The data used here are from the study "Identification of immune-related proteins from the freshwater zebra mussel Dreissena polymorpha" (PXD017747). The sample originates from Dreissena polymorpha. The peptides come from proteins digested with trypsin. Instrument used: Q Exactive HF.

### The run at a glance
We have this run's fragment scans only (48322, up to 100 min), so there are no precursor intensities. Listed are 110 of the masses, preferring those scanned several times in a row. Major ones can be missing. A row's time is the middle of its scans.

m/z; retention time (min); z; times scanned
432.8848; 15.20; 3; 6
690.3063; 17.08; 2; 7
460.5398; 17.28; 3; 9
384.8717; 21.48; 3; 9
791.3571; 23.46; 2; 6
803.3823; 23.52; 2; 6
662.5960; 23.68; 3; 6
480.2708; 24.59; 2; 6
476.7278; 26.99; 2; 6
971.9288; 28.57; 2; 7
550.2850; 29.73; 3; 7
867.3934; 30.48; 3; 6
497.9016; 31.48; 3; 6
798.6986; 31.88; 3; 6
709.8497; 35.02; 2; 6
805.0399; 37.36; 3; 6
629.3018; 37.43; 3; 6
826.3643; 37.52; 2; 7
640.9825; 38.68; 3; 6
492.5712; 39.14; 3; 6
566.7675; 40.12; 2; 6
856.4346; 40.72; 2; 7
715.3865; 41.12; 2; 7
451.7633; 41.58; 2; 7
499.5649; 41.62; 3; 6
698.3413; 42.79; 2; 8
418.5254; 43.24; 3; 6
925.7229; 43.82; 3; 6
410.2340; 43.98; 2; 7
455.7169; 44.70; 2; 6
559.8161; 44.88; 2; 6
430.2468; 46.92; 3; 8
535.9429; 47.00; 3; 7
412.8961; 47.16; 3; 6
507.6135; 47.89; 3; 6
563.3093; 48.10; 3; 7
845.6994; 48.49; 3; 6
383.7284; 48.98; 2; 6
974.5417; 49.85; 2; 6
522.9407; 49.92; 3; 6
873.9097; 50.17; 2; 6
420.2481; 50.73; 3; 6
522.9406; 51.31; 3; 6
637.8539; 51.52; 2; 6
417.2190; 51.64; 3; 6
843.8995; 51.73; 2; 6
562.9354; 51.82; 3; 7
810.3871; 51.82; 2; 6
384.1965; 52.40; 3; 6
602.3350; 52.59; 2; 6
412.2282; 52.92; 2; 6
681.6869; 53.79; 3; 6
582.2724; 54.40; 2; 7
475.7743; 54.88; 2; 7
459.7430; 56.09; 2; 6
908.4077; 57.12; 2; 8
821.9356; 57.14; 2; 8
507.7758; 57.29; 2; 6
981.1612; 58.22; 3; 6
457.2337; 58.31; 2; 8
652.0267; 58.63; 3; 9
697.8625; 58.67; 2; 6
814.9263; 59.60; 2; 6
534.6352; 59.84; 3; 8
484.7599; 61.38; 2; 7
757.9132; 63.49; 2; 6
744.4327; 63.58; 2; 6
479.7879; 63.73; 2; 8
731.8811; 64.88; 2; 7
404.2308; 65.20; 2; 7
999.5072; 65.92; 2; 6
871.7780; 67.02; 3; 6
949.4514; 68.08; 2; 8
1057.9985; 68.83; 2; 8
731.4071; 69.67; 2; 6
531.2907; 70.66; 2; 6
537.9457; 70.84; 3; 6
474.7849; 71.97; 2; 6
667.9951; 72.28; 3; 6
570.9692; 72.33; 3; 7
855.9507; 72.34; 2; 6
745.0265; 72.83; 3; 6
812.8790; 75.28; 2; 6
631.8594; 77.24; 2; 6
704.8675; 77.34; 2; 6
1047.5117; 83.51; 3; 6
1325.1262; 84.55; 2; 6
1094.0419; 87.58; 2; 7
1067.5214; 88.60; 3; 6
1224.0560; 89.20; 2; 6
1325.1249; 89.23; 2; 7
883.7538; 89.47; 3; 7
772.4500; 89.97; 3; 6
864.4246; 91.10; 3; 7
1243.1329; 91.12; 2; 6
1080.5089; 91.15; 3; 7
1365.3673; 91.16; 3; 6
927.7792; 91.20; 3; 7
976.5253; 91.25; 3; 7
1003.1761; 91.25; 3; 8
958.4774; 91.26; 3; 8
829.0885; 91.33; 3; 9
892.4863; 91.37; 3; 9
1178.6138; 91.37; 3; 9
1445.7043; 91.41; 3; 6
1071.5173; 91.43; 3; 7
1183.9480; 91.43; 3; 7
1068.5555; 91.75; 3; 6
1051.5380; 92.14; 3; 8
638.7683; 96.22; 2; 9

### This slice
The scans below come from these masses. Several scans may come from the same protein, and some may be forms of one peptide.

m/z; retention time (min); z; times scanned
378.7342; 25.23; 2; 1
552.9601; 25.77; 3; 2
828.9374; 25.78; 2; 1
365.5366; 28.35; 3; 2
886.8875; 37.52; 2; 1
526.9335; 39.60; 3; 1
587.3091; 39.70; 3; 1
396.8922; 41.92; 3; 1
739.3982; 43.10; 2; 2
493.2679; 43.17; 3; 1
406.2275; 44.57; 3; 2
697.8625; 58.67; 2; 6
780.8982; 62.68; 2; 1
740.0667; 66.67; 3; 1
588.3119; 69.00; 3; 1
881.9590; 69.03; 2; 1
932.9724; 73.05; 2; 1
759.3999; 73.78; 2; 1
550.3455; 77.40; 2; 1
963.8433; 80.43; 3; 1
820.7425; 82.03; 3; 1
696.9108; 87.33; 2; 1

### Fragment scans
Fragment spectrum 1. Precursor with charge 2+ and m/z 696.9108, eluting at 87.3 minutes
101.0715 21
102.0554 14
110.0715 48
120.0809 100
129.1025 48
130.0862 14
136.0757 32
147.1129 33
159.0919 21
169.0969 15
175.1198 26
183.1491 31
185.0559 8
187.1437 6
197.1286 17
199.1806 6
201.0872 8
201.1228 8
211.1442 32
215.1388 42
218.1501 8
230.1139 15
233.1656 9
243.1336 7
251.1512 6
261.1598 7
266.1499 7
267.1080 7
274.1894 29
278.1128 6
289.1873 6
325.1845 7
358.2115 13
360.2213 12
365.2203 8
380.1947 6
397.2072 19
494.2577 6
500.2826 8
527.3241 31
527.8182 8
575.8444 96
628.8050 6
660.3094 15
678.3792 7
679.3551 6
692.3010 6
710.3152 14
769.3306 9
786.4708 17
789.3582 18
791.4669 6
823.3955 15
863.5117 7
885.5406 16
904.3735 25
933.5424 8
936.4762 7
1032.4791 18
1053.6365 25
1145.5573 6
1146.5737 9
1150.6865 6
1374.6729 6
Leading candidate: ELPPAVEALLAAAK
Confidence in the match: 99%
Protein: Major vault protein (DPMN_006608, A0A9D4MVN2)
Ion assignments: 102.0554 a1; 129.1025 y1-H2O; 130.0862 y1-NH3; 147.1129 y1; 201.1228 y2-NH3; 215.1388 a2; 218.1501 y2; 243.1336 b2; 266.1499 internal PPA; 289.1873 y3; 360.2213 y4; 365.2203 internal PPAV; 397.2072 internal PAVE; 494.2577 internal PPAVE; 527.3241 y11++; 575.8444 y12++; 786.4708 y8; 885.5406 y9; 1053.6365 y11; 1150.6865 y12

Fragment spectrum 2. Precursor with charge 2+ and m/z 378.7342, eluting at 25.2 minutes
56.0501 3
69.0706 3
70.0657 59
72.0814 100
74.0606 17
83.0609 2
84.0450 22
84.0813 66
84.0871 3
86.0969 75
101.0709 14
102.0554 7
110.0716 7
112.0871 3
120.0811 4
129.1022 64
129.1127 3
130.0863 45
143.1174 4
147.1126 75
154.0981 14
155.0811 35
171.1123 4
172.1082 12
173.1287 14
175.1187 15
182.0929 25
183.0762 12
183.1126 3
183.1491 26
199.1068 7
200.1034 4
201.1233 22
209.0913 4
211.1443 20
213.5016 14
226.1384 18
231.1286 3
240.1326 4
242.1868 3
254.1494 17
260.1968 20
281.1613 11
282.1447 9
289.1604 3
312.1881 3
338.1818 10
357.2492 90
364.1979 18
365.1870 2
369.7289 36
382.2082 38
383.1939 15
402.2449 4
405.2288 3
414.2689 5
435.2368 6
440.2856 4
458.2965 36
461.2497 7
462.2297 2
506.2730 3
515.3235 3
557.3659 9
Leading candidate: QAVTPLK
Confidence in the match: 95%
Protein: Major vault protein (DPMN_006608, A0A9D4MVN2)
Ion assignments: 70.0657 P immonium; 72.0814 V immonium; 74.0606 T immonium; 84.0450 Q-NH3 immonium; 84.0813 K-NH3 immonium; 86.0969 L/I immonium; 101.0709 a1; 129.1022 y1-H2O; 130.0863 y1-NH3; 143.1174 internal AV-CO; 147.1126 y1; 171.1123 internal AV; 172.1082 a2; 173.1287 internal VT-CO; 182.0929 b2-H2O; 183.0762 b2-NH3; 183.1126 internal VT-H2O; 183.1491 internal PL-CO; 199.1068 internal TP; 200.1034 b2; 201.1233 internal VT; 211.1443 internal PL; 242.1868 y2-H2O; 260.1968 y2; 281.1613 b3-H2O; 282.1447 b3-NH3; 357.2492 y3; 369.7289 precursor-H2O++; 382.2082 b4-H2O; 383.1939 b4-NH3; 440.2856 y4-H2O; 458.2965 y4; 557.3659 y5

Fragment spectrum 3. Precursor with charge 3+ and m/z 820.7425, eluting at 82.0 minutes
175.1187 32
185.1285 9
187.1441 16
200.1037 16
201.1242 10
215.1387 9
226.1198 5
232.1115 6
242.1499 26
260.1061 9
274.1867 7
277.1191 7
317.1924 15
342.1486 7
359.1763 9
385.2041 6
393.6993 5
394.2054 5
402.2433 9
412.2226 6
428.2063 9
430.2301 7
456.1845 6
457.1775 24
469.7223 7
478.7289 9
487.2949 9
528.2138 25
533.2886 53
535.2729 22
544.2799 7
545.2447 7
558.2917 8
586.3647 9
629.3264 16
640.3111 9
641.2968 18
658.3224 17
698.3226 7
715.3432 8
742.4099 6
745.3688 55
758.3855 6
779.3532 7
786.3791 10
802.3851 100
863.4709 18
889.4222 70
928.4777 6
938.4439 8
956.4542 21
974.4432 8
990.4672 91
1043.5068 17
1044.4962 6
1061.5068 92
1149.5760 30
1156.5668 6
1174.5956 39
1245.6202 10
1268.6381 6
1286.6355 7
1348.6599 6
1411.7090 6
Leading candidate: QMVDAIGASTLQAIATSGPDMQVR
Confidence in the match: 99%
Protein: Major vault protein (DPMN_006608, A0A9D4MVN2)
Ion assignments: 175.1187 y1; 185.1285 internal AI; 187.1441 internal TL-CO; 200.1037 internal QA; 215.1387 internal TL; 232.1115 a2; 242.1499 internal LQ; 260.1061 b2; 274.1867 y2; 342.1486 b3-NH3; 359.1763 b3; 402.2433 y3; 430.2301 internal STLQ; 456.1845 b4-H2O; 457.1775 b4-NH3; 528.2138 b5-NH3; 533.2886 y4; 545.2447 b5; 640.3111 b6-H2O; 641.2968 b6-NH3; 658.3224 b6; 698.3226 b7-NH3; 715.3432 b7; 745.3688 y6; 758.3855 a8; 786.3791 b8; 802.3851 y7; 889.4222 y8; 956.4542 b10-H2O; 974.4432 b10; 990.4672 y9; 1043.5068 y10-H2O; 1044.4962 y10-NH3; 1061.5068 y10; 1156.5668 y11-H2O; 1174.5956 y11; 1245.6202 y12; 1268.6381 b13-H2O; 1286.6355 b13

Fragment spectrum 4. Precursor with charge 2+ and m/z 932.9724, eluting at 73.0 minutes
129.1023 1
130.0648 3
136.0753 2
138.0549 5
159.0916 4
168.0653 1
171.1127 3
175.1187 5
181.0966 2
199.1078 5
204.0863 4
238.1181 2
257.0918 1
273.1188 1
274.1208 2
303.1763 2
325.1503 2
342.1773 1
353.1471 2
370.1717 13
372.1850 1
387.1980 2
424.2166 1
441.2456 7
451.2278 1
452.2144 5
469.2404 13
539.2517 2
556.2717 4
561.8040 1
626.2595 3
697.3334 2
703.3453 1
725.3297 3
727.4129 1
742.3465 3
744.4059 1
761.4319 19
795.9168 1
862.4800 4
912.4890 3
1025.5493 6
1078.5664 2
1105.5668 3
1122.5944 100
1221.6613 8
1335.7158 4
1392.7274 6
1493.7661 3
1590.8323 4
Leading candidate: no confident match
A peptide near this m/z would explain some peaks: WSPTGNVPYTPGGLVYR (2+), giving 175.1187 y1; 274.1208 b2; 742.3465 b7; 761.4319 y7; 862.4800 y8; 1122.5944 y10; 1221.6613 y11; 1392.7274 y13; 1493.7661 y14; 1590.8323 y15

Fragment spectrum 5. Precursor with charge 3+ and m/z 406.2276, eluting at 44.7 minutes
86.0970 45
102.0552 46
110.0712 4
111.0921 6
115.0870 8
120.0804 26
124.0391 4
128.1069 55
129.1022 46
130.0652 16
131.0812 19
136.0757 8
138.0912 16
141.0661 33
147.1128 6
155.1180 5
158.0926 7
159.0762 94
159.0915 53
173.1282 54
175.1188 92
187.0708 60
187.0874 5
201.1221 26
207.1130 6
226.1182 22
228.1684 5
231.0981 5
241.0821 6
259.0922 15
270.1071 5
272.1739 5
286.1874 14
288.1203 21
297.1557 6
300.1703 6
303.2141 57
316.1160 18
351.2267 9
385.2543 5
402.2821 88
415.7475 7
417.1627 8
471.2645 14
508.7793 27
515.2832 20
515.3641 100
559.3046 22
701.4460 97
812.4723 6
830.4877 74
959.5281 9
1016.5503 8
Leading candidate: VTGEEWLVKR
Confidence in the match: 99%
Protein: Major vault protein (DPMN_006608, A0A9D4MVN2)
Ion assignments: 86.0970 L/I immonium; 102.0552 E immonium; 131.0812 internal TG-CO; 141.0661 internal TG-H2O; 158.0926 y1-NH3; 159.0762 internal TG; 159.0915 W immonium; 173.1282 a2; 175.1188 y1; 187.0708 internal GE; 201.1221 b2; 228.1684 internal VK; 231.0981 internal EE-CO; 241.0821 internal EE-H2O; 259.0922 internal EE; 270.1071 internal TGE-H2O; 272.1739 internal WL-CO; 286.1874 y2-NH3; 288.1203 internal TGE; 300.1703 internal WL; 303.2141 y2; 316.1160 internal GEE; 351.2267 y5++; 385.2543 y3-NH3; 402.2821 y3; 415.7475 y6++; 417.1627 internal TGEE; 471.2645 y7-H2O++; 508.7793 y8++; 515.3641 y4; 559.3046 y9++; 701.4460 y5; 812.4723 y6-H2O; 830.4877 y6; 959.5281 y7; 1016.5503 y8

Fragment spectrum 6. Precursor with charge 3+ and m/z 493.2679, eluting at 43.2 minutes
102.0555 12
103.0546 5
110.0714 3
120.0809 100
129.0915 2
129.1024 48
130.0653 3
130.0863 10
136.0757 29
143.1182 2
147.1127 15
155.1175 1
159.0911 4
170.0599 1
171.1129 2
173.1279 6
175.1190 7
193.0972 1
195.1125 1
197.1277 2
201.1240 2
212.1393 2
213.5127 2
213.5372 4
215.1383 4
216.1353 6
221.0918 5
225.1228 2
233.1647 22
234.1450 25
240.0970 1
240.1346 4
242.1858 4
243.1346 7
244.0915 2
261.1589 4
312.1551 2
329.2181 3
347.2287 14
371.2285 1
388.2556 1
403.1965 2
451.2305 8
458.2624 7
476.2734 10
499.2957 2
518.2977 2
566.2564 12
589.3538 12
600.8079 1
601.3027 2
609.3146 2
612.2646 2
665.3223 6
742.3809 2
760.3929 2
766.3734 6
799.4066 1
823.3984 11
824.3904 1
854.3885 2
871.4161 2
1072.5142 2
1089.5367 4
Leading candidate: FLKEQNELELSK
Confidence in the match: 99%
Protein: Major vault protein (DPMN_006608, A0A9D4MVN2)
Ion assignments: 102.0555 E immonium; 120.0809 F immonium; 129.1024 y1-H2O; 130.0863 y1-NH3; 147.1127 y1; 173.1279 internal LS-CO; 201.1240 internal LS; 215.1383 internal EL-CO; 216.1353 y2-H2O; 225.1228 internal EL-H2O; 233.1647 a2; 234.1450 y2; 242.1858 internal LK; 243.1346 internal EL; 244.0915 internal NE; 261.1589 b2; 329.2181 y3-H2O; 347.2287 y3; 371.2285 internal LKE; 458.2624 y4-H2O; 476.2734 y4; 518.2977 b4; 589.3538 y5; 600.8079 y10-NH3++; 609.3146 y10++; 742.3809 b6-H2O; 760.3929 b6; 871.4161 b7-H2O; 1072.5142 y9-NH3; 1089.5367 y9
Looks chimeric with: YGTVDFER (2+), giving 175.1190 y1; 221.0918 b2; 451.2305 y3; 566.2564 y4; 665.3223 y5; 766.3734 y6; 823.3984 y7

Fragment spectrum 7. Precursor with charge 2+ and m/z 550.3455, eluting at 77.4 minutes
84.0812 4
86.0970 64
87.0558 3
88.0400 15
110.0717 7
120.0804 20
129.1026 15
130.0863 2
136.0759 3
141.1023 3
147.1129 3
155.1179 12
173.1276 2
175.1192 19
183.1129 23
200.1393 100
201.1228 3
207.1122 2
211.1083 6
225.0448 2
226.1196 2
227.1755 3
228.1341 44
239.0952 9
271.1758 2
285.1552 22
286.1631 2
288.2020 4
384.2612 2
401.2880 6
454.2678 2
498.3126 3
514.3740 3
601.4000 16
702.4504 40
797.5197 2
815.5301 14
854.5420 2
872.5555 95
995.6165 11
Leading candidate: NLGLTSILIR
Confidence in the match: 99%
Protein: non-specific serine/threonine protein kinase (DPMN_129770, A0A9D4K0U8)
Ion assignments: 86.0970 L/I immonium; 87.0558 a1; 173.1276 internal SI-CO; 175.1192 y1; 183.1129 internal SI-H2O; 200.1393 a2; 201.1228 internal SI; 211.1083 b2-NH3; 227.1755 internal IL; 228.1341 b2; 271.1758 y2-NH3; 285.1552 b3; 288.2020 y2; 384.2612 y3-NH3; 401.2880 y3; 514.3740 y4; 601.4000 y5; 702.4504 y6; 797.5197 y7-H2O; 815.5301 y7; 854.5420 y8-H2O; 872.5555 y8

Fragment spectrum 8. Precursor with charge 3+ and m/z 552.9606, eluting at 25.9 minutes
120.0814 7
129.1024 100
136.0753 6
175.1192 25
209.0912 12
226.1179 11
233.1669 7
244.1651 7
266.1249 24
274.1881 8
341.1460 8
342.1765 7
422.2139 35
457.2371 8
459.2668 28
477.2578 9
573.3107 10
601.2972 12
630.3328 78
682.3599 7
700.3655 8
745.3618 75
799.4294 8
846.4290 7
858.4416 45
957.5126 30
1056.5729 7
Leading candidate: DKDNKVVLDGNGQVR
Confidence in the match: 98%
Protein: Major vault protein (DPMN_006608, A0A9D4MVN2)
Ion assignments: 175.1192 y1; 226.1179 b2-H2O; 274.1881 y2; 341.1460 b3-H2O; 342.1765 b6-NH3++; 459.2668 y4; 573.3107 y5; 601.2972 b5; 630.3328 y6; 682.3599 b6-H2O; 700.3655 b6; 745.3618 y7; 799.4294 b7; 858.4416 y8; 957.5126 y9; 1056.5729 y10

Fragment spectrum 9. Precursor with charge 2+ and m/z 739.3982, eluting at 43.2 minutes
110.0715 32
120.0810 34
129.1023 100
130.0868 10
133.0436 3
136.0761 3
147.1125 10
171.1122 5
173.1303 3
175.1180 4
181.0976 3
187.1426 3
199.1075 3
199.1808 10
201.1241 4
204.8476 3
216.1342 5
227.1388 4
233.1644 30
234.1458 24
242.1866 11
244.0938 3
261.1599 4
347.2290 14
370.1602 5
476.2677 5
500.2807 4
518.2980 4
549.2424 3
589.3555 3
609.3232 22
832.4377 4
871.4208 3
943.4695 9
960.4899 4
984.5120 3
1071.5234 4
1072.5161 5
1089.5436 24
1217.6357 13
The same neutral mass as scan 6, at another charge and at about the same time. Recurring here: scan 6's b4, y1, y2, y3, y4, y5, y9 and y10++.
Leading candidate: FLKEQNELELSK
Confidence in the match: 99%
Protein: Major vault protein (DPMN_006608, A0A9D4MVN2)
Ion assignments: 120.0810 F immonium; 129.1023 y1-H2O; 130.0868 y1-NH3; 147.1125 y1; 173.1303 internal LS-CO; 201.1241 internal LS; 216.1342 y2-H2O; 233.1644 a2; 234.1458 y2; 242.1866 internal LK; 244.0938 internal NE; 261.1599 b2; 347.2290 y3; 476.2677 y4; 518.2980 b4; 589.3555 y5; 609.3232 y10++; 832.4377 y7; 943.4695 y8-NH3; 984.5120 b8-H2O; 1071.5234 y9-H2O; 1072.5161 y9-NH3; 1089.5436 y9; 1217.6357 y10

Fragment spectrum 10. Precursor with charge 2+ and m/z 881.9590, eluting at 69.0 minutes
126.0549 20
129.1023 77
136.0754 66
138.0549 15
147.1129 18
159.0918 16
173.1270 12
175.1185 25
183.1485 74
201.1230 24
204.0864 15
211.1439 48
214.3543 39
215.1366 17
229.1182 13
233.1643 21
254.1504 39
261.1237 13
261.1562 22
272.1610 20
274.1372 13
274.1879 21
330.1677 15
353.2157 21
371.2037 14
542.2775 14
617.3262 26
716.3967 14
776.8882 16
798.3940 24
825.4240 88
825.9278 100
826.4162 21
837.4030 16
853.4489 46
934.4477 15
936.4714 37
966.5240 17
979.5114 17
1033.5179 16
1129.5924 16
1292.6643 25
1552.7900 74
Leading candidate: IPPYYYIHVLDQNK
Confidence in the match: 99%
Protein: Major vault protein (DPMN_006608, A0A9D4MVN2)
Ion assignments: 129.1023 y1-H2O; 136.0754 Y immonium; 147.1129 y1; 183.1485 a2; 201.1230 internal LD-CO; 211.1439 b2; 229.1182 internal LD; 261.1237 internal PY; 261.1562 y2; 371.2037 y3-H2O; 617.3262 y5; 716.3967 y6; 776.8882 y12++; 825.4240 y13++; 825.9278 y13++ iso1; 853.4489 y7; 966.5240 y8; 1129.5924 y9; 1292.6643 y10; 1552.7900 y12

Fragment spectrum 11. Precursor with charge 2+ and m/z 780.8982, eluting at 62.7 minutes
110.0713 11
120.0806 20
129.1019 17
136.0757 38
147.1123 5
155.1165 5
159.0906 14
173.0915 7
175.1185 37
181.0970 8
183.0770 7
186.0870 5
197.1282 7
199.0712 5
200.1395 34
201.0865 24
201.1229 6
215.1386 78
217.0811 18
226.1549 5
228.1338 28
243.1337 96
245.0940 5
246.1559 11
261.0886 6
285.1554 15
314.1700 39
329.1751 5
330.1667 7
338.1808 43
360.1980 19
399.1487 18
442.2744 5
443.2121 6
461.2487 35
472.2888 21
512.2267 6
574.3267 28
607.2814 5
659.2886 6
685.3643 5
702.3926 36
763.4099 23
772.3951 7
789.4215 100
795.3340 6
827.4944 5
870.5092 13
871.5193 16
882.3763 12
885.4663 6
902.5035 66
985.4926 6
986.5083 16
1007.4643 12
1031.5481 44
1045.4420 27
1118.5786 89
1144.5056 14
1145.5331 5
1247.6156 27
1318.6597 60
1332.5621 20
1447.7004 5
Leading candidate: IEAESELSQLTNAR
Confidence in the match: 99%
Protein: Major vault protein (DPMN_006608, A0A9D4MVN2)
Ion assignments: 173.0915 internal EA-CO; 175.1185 y1; 183.0770 internal EA-H2O; 186.0870 internal NA; 199.0712 internal ES-H2O; 201.0865 internal EA; 201.1229 internal LS; 215.1386 a2; 217.0811 internal ES; 243.1337 b2; 246.1559 y2; 314.1700 b3; 330.1667 internal SEL; 360.1980 y3; 443.2121 b4; 461.2487 y4; 574.3267 y5; 659.2886 b6; 685.3643 y6-NH3; 702.3926 y6; 789.4215 y7; 902.5035 y8; 1031.5481 y9; 1118.5786 y10; 1247.6156 y11; 1318.6597 y12; 1447.7004 y13

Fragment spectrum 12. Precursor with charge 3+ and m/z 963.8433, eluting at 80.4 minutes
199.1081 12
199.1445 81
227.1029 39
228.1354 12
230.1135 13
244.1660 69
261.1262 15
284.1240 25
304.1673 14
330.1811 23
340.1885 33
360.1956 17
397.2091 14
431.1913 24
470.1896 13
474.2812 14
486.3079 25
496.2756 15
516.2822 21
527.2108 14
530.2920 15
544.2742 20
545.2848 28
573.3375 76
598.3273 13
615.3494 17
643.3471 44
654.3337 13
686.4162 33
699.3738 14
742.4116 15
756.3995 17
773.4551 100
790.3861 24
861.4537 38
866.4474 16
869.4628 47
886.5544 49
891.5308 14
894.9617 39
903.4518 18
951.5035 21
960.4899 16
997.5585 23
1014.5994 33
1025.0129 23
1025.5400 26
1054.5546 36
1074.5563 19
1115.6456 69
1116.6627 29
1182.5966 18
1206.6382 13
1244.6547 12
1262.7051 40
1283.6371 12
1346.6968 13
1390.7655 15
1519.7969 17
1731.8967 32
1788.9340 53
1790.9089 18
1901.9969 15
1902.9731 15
Leading candidate: VVFGPELVM[Oxidation]LGPDEQFTQLSISGGKPK
Confidence in the match: 99%
Protein: Major vault protein (DPMN_006608, A0A9D4MVN2)
Ion assignments: 199.1081 internal PE-CO; 199.1445 b2; 227.1029 internal PE; 230.1135 internal TQ; 244.1660 y2; 261.1262 internal M[Oxidation]L; 284.1240 internal GPE; 304.1673 internal VFG; 340.1885 internal PEL; 360.1956 internal LVM[Oxidation]; 397.2091 internal GPEL; 431.1913 internal FGPE; 470.1896 internal PDEQ; 486.3079 y5; 573.3375 y6; 686.4162 y7; 699.3738 internal PELVM[Oxidation]L; 742.4116 b7; 773.4551 y8; 866.4474 y16++; 894.9617 y17++; 951.5035 y18++; 997.5585 y10-NH3; 1014.5994 y10; 1025.0129 y19++; 1074.5563 y20++; 1115.6456 y11; 1262.7051 y12; 1390.7655 y13; 1519.7969 y14; 1731.8967 y16; 1788.9340 y17; 1901.9969 y18
Looks chimeric with: AIDKGPPVLAEDYLDIQGQPINPWSR (3+), giving 545.2848 y4; 869.4628 y7; 891.5308 b9; 1182.5966 y10; 1206.6382 b12

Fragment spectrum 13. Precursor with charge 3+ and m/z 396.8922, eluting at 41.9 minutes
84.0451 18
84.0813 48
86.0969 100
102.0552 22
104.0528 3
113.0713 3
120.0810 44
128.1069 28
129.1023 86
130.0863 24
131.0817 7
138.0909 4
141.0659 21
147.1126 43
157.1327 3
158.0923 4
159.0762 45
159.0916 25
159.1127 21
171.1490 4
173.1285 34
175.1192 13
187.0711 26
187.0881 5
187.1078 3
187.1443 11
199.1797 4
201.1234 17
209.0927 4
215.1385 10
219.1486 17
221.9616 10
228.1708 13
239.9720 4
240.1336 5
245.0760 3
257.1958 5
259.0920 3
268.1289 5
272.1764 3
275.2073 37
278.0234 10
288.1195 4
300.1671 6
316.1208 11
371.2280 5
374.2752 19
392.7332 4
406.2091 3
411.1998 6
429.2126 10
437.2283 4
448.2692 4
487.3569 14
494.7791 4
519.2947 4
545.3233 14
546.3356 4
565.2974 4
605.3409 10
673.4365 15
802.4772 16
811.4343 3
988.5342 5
Leading candidate: VTGEEWLVKK
Confidence in the match: 99%
Protein: a variant or close relative of Major vault protein (DPMN_006608, A0A9D4MVN2)
Ion assignments: 84.0451 E-H2O immonium; 84.0813 K-NH3 immonium; 86.0969 L/I immonium; 102.0552 E immonium; 129.1023 y1-H2O; 130.0863 y1-NH3; 147.1126 y1; 159.0916 W immonium; 173.1285 a2; 201.1234 b2; 240.1336 b3-H2O; 257.1958 y2-H2O; 275.2073 y2; 288.1195 internal TGE; 374.2752 y3; 392.7332 y6-H2O++; 411.1998 internal EWL-H2O; 429.2126 internal EWL; 487.3569 y4; 494.7791 y8++; 673.4365 y5; 802.4772 y6; 988.5342 y8

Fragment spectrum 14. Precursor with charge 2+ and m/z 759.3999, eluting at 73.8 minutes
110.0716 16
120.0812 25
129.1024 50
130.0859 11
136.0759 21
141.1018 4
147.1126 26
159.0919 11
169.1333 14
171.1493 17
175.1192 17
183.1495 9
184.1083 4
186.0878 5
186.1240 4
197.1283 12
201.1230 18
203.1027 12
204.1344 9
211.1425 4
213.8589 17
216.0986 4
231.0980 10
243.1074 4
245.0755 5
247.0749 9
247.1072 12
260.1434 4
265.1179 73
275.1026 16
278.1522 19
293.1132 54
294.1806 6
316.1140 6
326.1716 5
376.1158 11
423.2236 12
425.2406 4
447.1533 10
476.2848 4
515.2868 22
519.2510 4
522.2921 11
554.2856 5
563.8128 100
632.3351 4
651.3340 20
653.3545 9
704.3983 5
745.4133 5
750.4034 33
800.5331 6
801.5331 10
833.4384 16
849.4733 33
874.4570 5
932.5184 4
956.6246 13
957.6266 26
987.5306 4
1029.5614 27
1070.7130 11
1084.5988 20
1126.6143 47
Leading candidate: EYVPPVEVEVVMK
Confidence in the match: 99%
Protein: Major vault protein (DPMN_006608, A0A9D4MVN2)
Ion assignments: 129.1024 y1-H2O; 130.0859 y1-NH3; 136.0759 Y immonium; 147.1126 y1; 169.1333 internal VP-CO; 197.1283 internal VP; 260.1434 y2-H2O; 265.1179 a2; 275.1026 b2-H2O; 278.1522 y2; 293.1132 b2; 294.1806 internal VPP; 326.1716 internal PVE; 423.2236 internal PPVE; 425.2406 internal PVEV; 476.2848 y4; 515.2868 y9++; 522.2921 internal PPVEV; 563.8128 y10++; 651.3340 internal PPVEVE; 704.3983 y6; 750.4034 precursor-H2O++; 833.4384 y7; 932.5184 y8; 1029.5614 y9; 1126.6143 y10

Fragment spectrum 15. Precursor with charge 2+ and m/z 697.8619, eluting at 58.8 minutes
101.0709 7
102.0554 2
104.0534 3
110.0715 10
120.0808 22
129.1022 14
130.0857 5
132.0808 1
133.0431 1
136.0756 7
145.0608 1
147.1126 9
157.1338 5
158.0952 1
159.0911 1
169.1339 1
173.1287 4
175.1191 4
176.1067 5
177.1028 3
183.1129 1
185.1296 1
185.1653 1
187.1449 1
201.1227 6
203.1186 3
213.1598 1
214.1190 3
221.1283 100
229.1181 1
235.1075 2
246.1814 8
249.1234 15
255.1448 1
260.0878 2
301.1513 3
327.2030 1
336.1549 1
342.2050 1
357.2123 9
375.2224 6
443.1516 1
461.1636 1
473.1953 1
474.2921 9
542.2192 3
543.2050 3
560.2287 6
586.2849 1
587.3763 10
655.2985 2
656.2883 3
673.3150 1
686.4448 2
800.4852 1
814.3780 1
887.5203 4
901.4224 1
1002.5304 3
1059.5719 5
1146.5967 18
Leading candidate: TFSGDSNVLVEVK
Confidence in the match: 75%
Ion assignments: 102.0554 E immonium; 120.0808 F immonium; 129.1022 y1-H2O; 130.0857 y1-NH3; 145.0608 internal SG; 147.1126 y1; 185.1653 internal VL-CO; 201.1227 internal VE-CO; 213.1598 internal VL; 214.1190 internal NV; 221.1283 a2; 229.1181 internal VE; 235.1075 internal FS; 246.1814 y2; 249.1234 b2; 260.0878 internal SGD; 301.1513 internal SNV; 327.2030 internal NVL; 336.1549 b3; 342.2050 internal LVE; 357.2123 y3-H2O; 375.2224 y3; 474.2921 y4; 587.3763 y5; 686.4448 y6; 800.4852 y7; 887.5203 y8; 1059.5719 y10; 1146.5967 y11

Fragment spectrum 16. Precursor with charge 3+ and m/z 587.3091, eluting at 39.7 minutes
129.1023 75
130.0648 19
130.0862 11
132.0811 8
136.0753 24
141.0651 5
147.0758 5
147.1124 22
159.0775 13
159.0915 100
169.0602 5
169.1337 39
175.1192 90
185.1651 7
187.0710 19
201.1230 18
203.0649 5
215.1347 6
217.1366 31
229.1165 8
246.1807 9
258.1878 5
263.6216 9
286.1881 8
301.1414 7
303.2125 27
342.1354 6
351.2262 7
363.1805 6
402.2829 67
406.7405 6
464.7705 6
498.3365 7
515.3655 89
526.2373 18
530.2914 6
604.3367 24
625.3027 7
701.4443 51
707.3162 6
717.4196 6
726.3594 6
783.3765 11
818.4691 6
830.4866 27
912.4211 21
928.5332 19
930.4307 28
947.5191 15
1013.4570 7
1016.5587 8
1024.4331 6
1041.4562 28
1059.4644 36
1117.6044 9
Compared with scan 5, the neutral mass is about 543.24 Da heavier. The peaks in common include scan 5's y1, y2, y3, y4, y5, y5++, y6 and y8.
Leading candidate: EGSNRVTGEEWLVKR
Confidence in the match: 99%
Protein: Major vault protein (DPMN_006608, A0A9D4MVN2)
Ion assignments: 159.0775 a2; 159.0915 W immonium; 169.0602 b2-H2O; 175.1192 y1; 187.0710 b2; 201.1230 internal VT; 258.1878 y4++; 263.6216 b5-H2O++; 286.1881 y2-NH3; 303.2125 y2; 351.2262 y5++; 402.2829 y3; 406.7405 y6-H2O++; 498.3365 y4-NH3; 515.3655 y4; 526.2373 b5-H2O; 625.3027 b6-H2O; 701.4443 y5; 726.3594 b7-H2O; 783.3765 b8-H2O; 830.4866 y6; 912.4211 b9-H2O; 930.4307 b9; 1016.5587 y8; 1041.4562 b10-H2O; 1059.4644 b10; 1117.6044 y9

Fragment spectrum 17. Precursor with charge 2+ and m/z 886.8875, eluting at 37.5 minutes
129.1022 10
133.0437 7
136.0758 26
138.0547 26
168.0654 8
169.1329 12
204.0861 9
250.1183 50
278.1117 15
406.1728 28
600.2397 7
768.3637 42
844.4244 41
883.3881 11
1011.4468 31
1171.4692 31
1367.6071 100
Leading candidate: NYQPVC[Carbamidomethyl]GADGTTYGNR
Confidence in the match: 90%
Protein: Kazal-like domain-containing protein (DPMN_054677, A0A9D4CPC1)
Ion assignments: 133.0437 C(cam) immonium; 136.0758 Y immonium; 250.1183 a2; 278.1117 b2; 406.1728 b3; 600.2397 internal PVC[Carbamidomethyl]GAD; 768.3637 y7; 883.3881 y8; 1011.4468 y10; 1171.4692 y11; 1367.6071 y13

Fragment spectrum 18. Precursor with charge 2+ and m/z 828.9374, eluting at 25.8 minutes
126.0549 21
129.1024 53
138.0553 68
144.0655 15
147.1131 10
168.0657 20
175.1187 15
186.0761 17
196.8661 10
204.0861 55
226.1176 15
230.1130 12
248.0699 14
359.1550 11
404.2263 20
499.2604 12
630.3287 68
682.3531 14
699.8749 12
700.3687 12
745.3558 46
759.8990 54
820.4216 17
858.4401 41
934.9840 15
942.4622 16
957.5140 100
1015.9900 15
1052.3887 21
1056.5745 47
The same neutral mass as scan 8, in a different charge state and at about the same time. The peaks in common include scan 8's y1, y6, y7, y8, y9 and y10.
Leading candidate: DKDNKVVLDGNGQVR
Confidence in the match: 98%
Protein: Major vault protein (DPMN_006608, A0A9D4MVN2)
Ion assignments: 175.1187 y1; 226.1176 b2-H2O; 359.1550 b3; 630.3287 y6; 682.3531 b6-H2O; 745.3558 y7; 820.4216 precursor-NH3++; 858.4401 y8; 957.5140 y9; 1056.5745 y10

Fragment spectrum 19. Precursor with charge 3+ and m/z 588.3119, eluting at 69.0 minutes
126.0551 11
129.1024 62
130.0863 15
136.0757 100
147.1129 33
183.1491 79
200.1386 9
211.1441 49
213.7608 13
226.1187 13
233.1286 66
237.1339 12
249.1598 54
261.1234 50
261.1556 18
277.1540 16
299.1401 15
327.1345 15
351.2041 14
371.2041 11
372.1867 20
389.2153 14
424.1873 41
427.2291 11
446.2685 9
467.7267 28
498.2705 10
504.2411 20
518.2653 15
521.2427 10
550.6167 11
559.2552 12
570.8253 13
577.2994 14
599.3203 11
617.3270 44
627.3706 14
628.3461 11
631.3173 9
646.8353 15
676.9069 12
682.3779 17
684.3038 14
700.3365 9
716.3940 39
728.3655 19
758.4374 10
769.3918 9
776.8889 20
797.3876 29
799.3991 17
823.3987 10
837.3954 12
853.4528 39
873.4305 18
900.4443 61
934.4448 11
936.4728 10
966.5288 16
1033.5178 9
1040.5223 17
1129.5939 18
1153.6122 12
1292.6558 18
The same neutral mass as scan 10, in a different charge state and at about the same time. The peaks in common include scan 10's y2, y5, y6, y7, y8, y9, y10 and y12++.
Leading candidate: IPPYYYIHVLDQNK
Confidence in the match: 99%
Protein: Major vault protein (DPMN_006608, A0A9D4MVN2)
Ion assignments: 129.1024 y1-H2O; 130.0863 y1-NH3; 136.0757 Y immonium; 147.1129 y1; 183.1491 a2; 211.1441 b2; 233.1286 internal PY-CO; 237.1339 internal HV; 261.1234 internal PY; 261.1556 y2; 299.1401 internal YY-CO; 327.1345 internal YY; 371.2041 y3-H2O; 372.1867 y3-NH3; 389.2153 y3; 424.1873 internal PYY; 427.2291 y7++; 504.2411 y4; 518.2653 y12+++; 521.2427 internal PPYY; 550.6167 y13+++; 599.3203 y5-H2O; 617.3270 y5; 646.8353 y10++; 684.3038 internal PPYYY; 700.3365 internal PYYYI; 716.3940 y6; 728.3655 y11++; 769.3918 a6; 776.8889 y12++; 797.3876 b6; 837.3954 internal PYYYIH; 853.4528 y7; 966.5288 y8; 1129.5939 y9; 1292.6558 y10
Looks chimeric with: YLTAETFGFK (2+), giving 277.1540 b2; 351.2041 y3; 498.2705 y4; 799.3991 y7; 900.4443 y8

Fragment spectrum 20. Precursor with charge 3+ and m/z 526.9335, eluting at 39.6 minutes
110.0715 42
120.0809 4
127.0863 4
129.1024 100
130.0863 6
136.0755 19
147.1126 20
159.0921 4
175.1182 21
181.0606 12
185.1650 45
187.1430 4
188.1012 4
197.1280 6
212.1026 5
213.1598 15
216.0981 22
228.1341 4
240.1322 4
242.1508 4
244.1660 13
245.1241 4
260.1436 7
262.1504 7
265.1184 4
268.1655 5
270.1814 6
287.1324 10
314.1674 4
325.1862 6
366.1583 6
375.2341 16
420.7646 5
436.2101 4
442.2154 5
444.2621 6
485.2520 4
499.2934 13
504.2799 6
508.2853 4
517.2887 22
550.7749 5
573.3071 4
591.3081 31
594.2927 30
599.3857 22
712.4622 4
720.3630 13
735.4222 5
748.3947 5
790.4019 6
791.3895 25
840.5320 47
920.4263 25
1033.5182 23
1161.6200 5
Leading candidate: SQAMKIEAESELSR
Confidence in the match: 99%
Protein: a variant or close relative of Major vault protein (DPMN_006608, A0A9D4MVN2)
Ion assignments: 175.1182 y1; 188.1012 a2; 216.0981 b2; 245.1241 y2-NH3; 262.1504 y2; 287.1324 b3; 375.2341 y3; 444.2621 internal AMKI; 504.2799 y4; 573.3071 y5-H2O; 591.3081 y5; 720.3630 y6; 791.3895 y7; 920.4263 y8; 1033.5182 y9; 1161.6200 y10

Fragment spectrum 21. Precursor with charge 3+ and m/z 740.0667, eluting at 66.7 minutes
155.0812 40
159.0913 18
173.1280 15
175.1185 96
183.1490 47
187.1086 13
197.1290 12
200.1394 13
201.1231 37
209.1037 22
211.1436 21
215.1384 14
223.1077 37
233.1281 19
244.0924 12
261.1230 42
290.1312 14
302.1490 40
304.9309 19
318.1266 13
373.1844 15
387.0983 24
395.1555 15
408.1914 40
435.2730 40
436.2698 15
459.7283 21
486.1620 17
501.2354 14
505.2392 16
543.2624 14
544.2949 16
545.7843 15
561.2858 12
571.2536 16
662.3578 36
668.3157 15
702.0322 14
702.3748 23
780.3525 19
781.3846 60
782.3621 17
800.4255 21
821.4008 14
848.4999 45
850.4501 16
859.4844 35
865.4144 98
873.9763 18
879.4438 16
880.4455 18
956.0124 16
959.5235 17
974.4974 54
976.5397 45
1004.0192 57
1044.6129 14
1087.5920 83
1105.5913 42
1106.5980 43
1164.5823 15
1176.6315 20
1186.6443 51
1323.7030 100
Leading candidate: IPPYFYIHVLDQNKNVTR selected as M+1
Confidence in the match: 99%
Protein: a variant or close relative of Major vault protein (DPMN_006608, A0A9D4MVN2)
Ion assignments: 175.1185 y1; 183.1490 a2; 211.1436 b2; 408.1914 internal PYF; 505.2392 internal PPYF; 544.2949 y9++; 571.2536 internal PYFY; 662.3578 y11++; 702.0322 y17+++; 781.3846 b6; 800.4255 y13++; 821.4008 internal PYFYIH; 859.4844 y7; 873.9763 y14++; 974.4974 y8; 1004.0192 y16++; 1087.5920 y9; 1186.6443 y10; 1323.7030 y11

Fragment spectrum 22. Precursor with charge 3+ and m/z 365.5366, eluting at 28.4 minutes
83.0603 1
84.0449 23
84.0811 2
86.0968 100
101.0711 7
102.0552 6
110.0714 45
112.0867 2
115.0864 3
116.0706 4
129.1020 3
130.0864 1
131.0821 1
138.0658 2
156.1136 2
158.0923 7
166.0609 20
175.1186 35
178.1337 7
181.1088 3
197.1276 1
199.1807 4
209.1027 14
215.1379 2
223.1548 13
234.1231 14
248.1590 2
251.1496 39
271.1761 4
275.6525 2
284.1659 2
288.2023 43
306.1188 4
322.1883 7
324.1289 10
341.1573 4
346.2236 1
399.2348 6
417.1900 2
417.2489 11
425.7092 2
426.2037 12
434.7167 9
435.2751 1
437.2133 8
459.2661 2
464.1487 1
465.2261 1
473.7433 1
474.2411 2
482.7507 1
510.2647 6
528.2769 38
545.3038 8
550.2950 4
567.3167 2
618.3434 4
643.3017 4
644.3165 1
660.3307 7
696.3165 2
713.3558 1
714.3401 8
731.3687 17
Leading candidate: LLHADQEIR
Confidence in the match: 99%
Protein: Major vault protein (DPMN_006608, A0A9D4MVN2)
Ion assignments: 84.0449 E-H2O immonium; 86.0968 L/I immonium; 101.0711 Q immonium; 102.0552 E immonium; 110.0714 H immonium; 112.0867 R-NH3 immonium; 158.0923 y1-NH3; 175.1186 y1; 181.1088 internal HA-CO; 199.1807 a2; 209.1027 internal HA; 223.1548 internal LH-CO; 251.1496 internal LH; 271.1761 y2-NH3; 275.6525 b5++; 288.2023 y2; 322.1883 internal LHA; 324.1289 internal HAD; 346.2236 b3-H2O; 399.2348 y3-H2O; 417.2489 y3; 425.7092 y7-H2O++; 426.2037 y7-NH3++; 434.7167 y7++; 435.2751 b4; 437.2133 internal LHAD; 482.7507 y8-NH3++; 528.2769 y4-NH3; 545.3038 y4; 550.2950 b5; 643.3017 y5-NH3; 660.3307 y5; 713.3558 y6-H2O; 714.3401 y6-NH3; 731.3687 y6

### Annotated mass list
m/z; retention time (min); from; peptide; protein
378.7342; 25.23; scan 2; QAVTPLK; Major vault protein (A0A9D4MVN2)
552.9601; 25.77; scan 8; DKDNKVVLDGNGQVR; Major vault protein (A0A9D4MVN2)
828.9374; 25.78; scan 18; DKDNKVVLDGNGQVR; Major vault protein (A0A9D4MVN2)
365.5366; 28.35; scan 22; LLHADQEIR; Major vault protein (A0A9D4MVN2)
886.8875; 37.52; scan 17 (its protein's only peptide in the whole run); NYQPVC[Carbamidomethyl]GADGTTYGNR; Kazal-like domain-containing protein (A0A9D4CPC1) (rests on one peptide)
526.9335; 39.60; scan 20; SQAMKIEAESELSR; a variant or close relative of Major vault protein (A0A9D4MVN2)
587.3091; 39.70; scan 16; EGSNRVTGEEWLVKR; Major vault protein (A0A9D4MVN2)
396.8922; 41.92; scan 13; VTGEEWLVKK; a variant or close relative of Major vault protein (A0A9D4MVN2)
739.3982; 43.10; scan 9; FLKEQNELELSK; Major vault protein (A0A9D4MVN2)
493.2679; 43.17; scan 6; FLKEQNELELSK; Major vault protein (A0A9D4MVN2)
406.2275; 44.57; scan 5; VTGEEWLVKR; Major vault protein (A0A9D4MVN2)
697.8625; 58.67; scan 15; TFSGDSNVLVEVK (uncertain); -
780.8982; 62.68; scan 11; IEAESELSQLTNAR; Major vault protein (A0A9D4MVN2)
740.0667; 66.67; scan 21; IPPYFYIHVLDQNKNVTR selected as M+1; a variant or close relative of Major vault protein (A0A9D4MVN2)
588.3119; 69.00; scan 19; IPPYYYIHVLDQNK; Major vault protein (A0A9D4MVN2)
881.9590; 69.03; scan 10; IPPYYYIHVLDQNK; Major vault protein (A0A9D4MVN2)
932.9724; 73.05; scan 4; unassigned; -
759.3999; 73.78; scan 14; EYVPPVEVEVVMK; Major vault protein (A0A9D4MVN2)
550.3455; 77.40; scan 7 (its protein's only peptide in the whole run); NLGLTSILIR; non-specific serine/threonine protein kinase (A0A9D4K0U8) (rests on one peptide)
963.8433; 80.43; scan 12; VVFGPELVM[Oxidation]LGPDEQFTQLSISGGKPK; Major vault protein (A0A9D4MVN2)
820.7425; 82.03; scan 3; QMVDAIGASTLQAIATSGPDMQVR; Major vault protein (A0A9D4MVN2)
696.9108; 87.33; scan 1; ELPPAVEALLAAAK; Major vault protein (A0A9D4MVN2)

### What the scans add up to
- Scans 1, 2, 3, 5, 6, 8, 9, 10, 11, 12, 13, 14, 16, 18, 19, 20, 21 and 22: 15 peptides of Major vault protein (DPMN_006608, A0A9D4MVN2) or of its close relatives.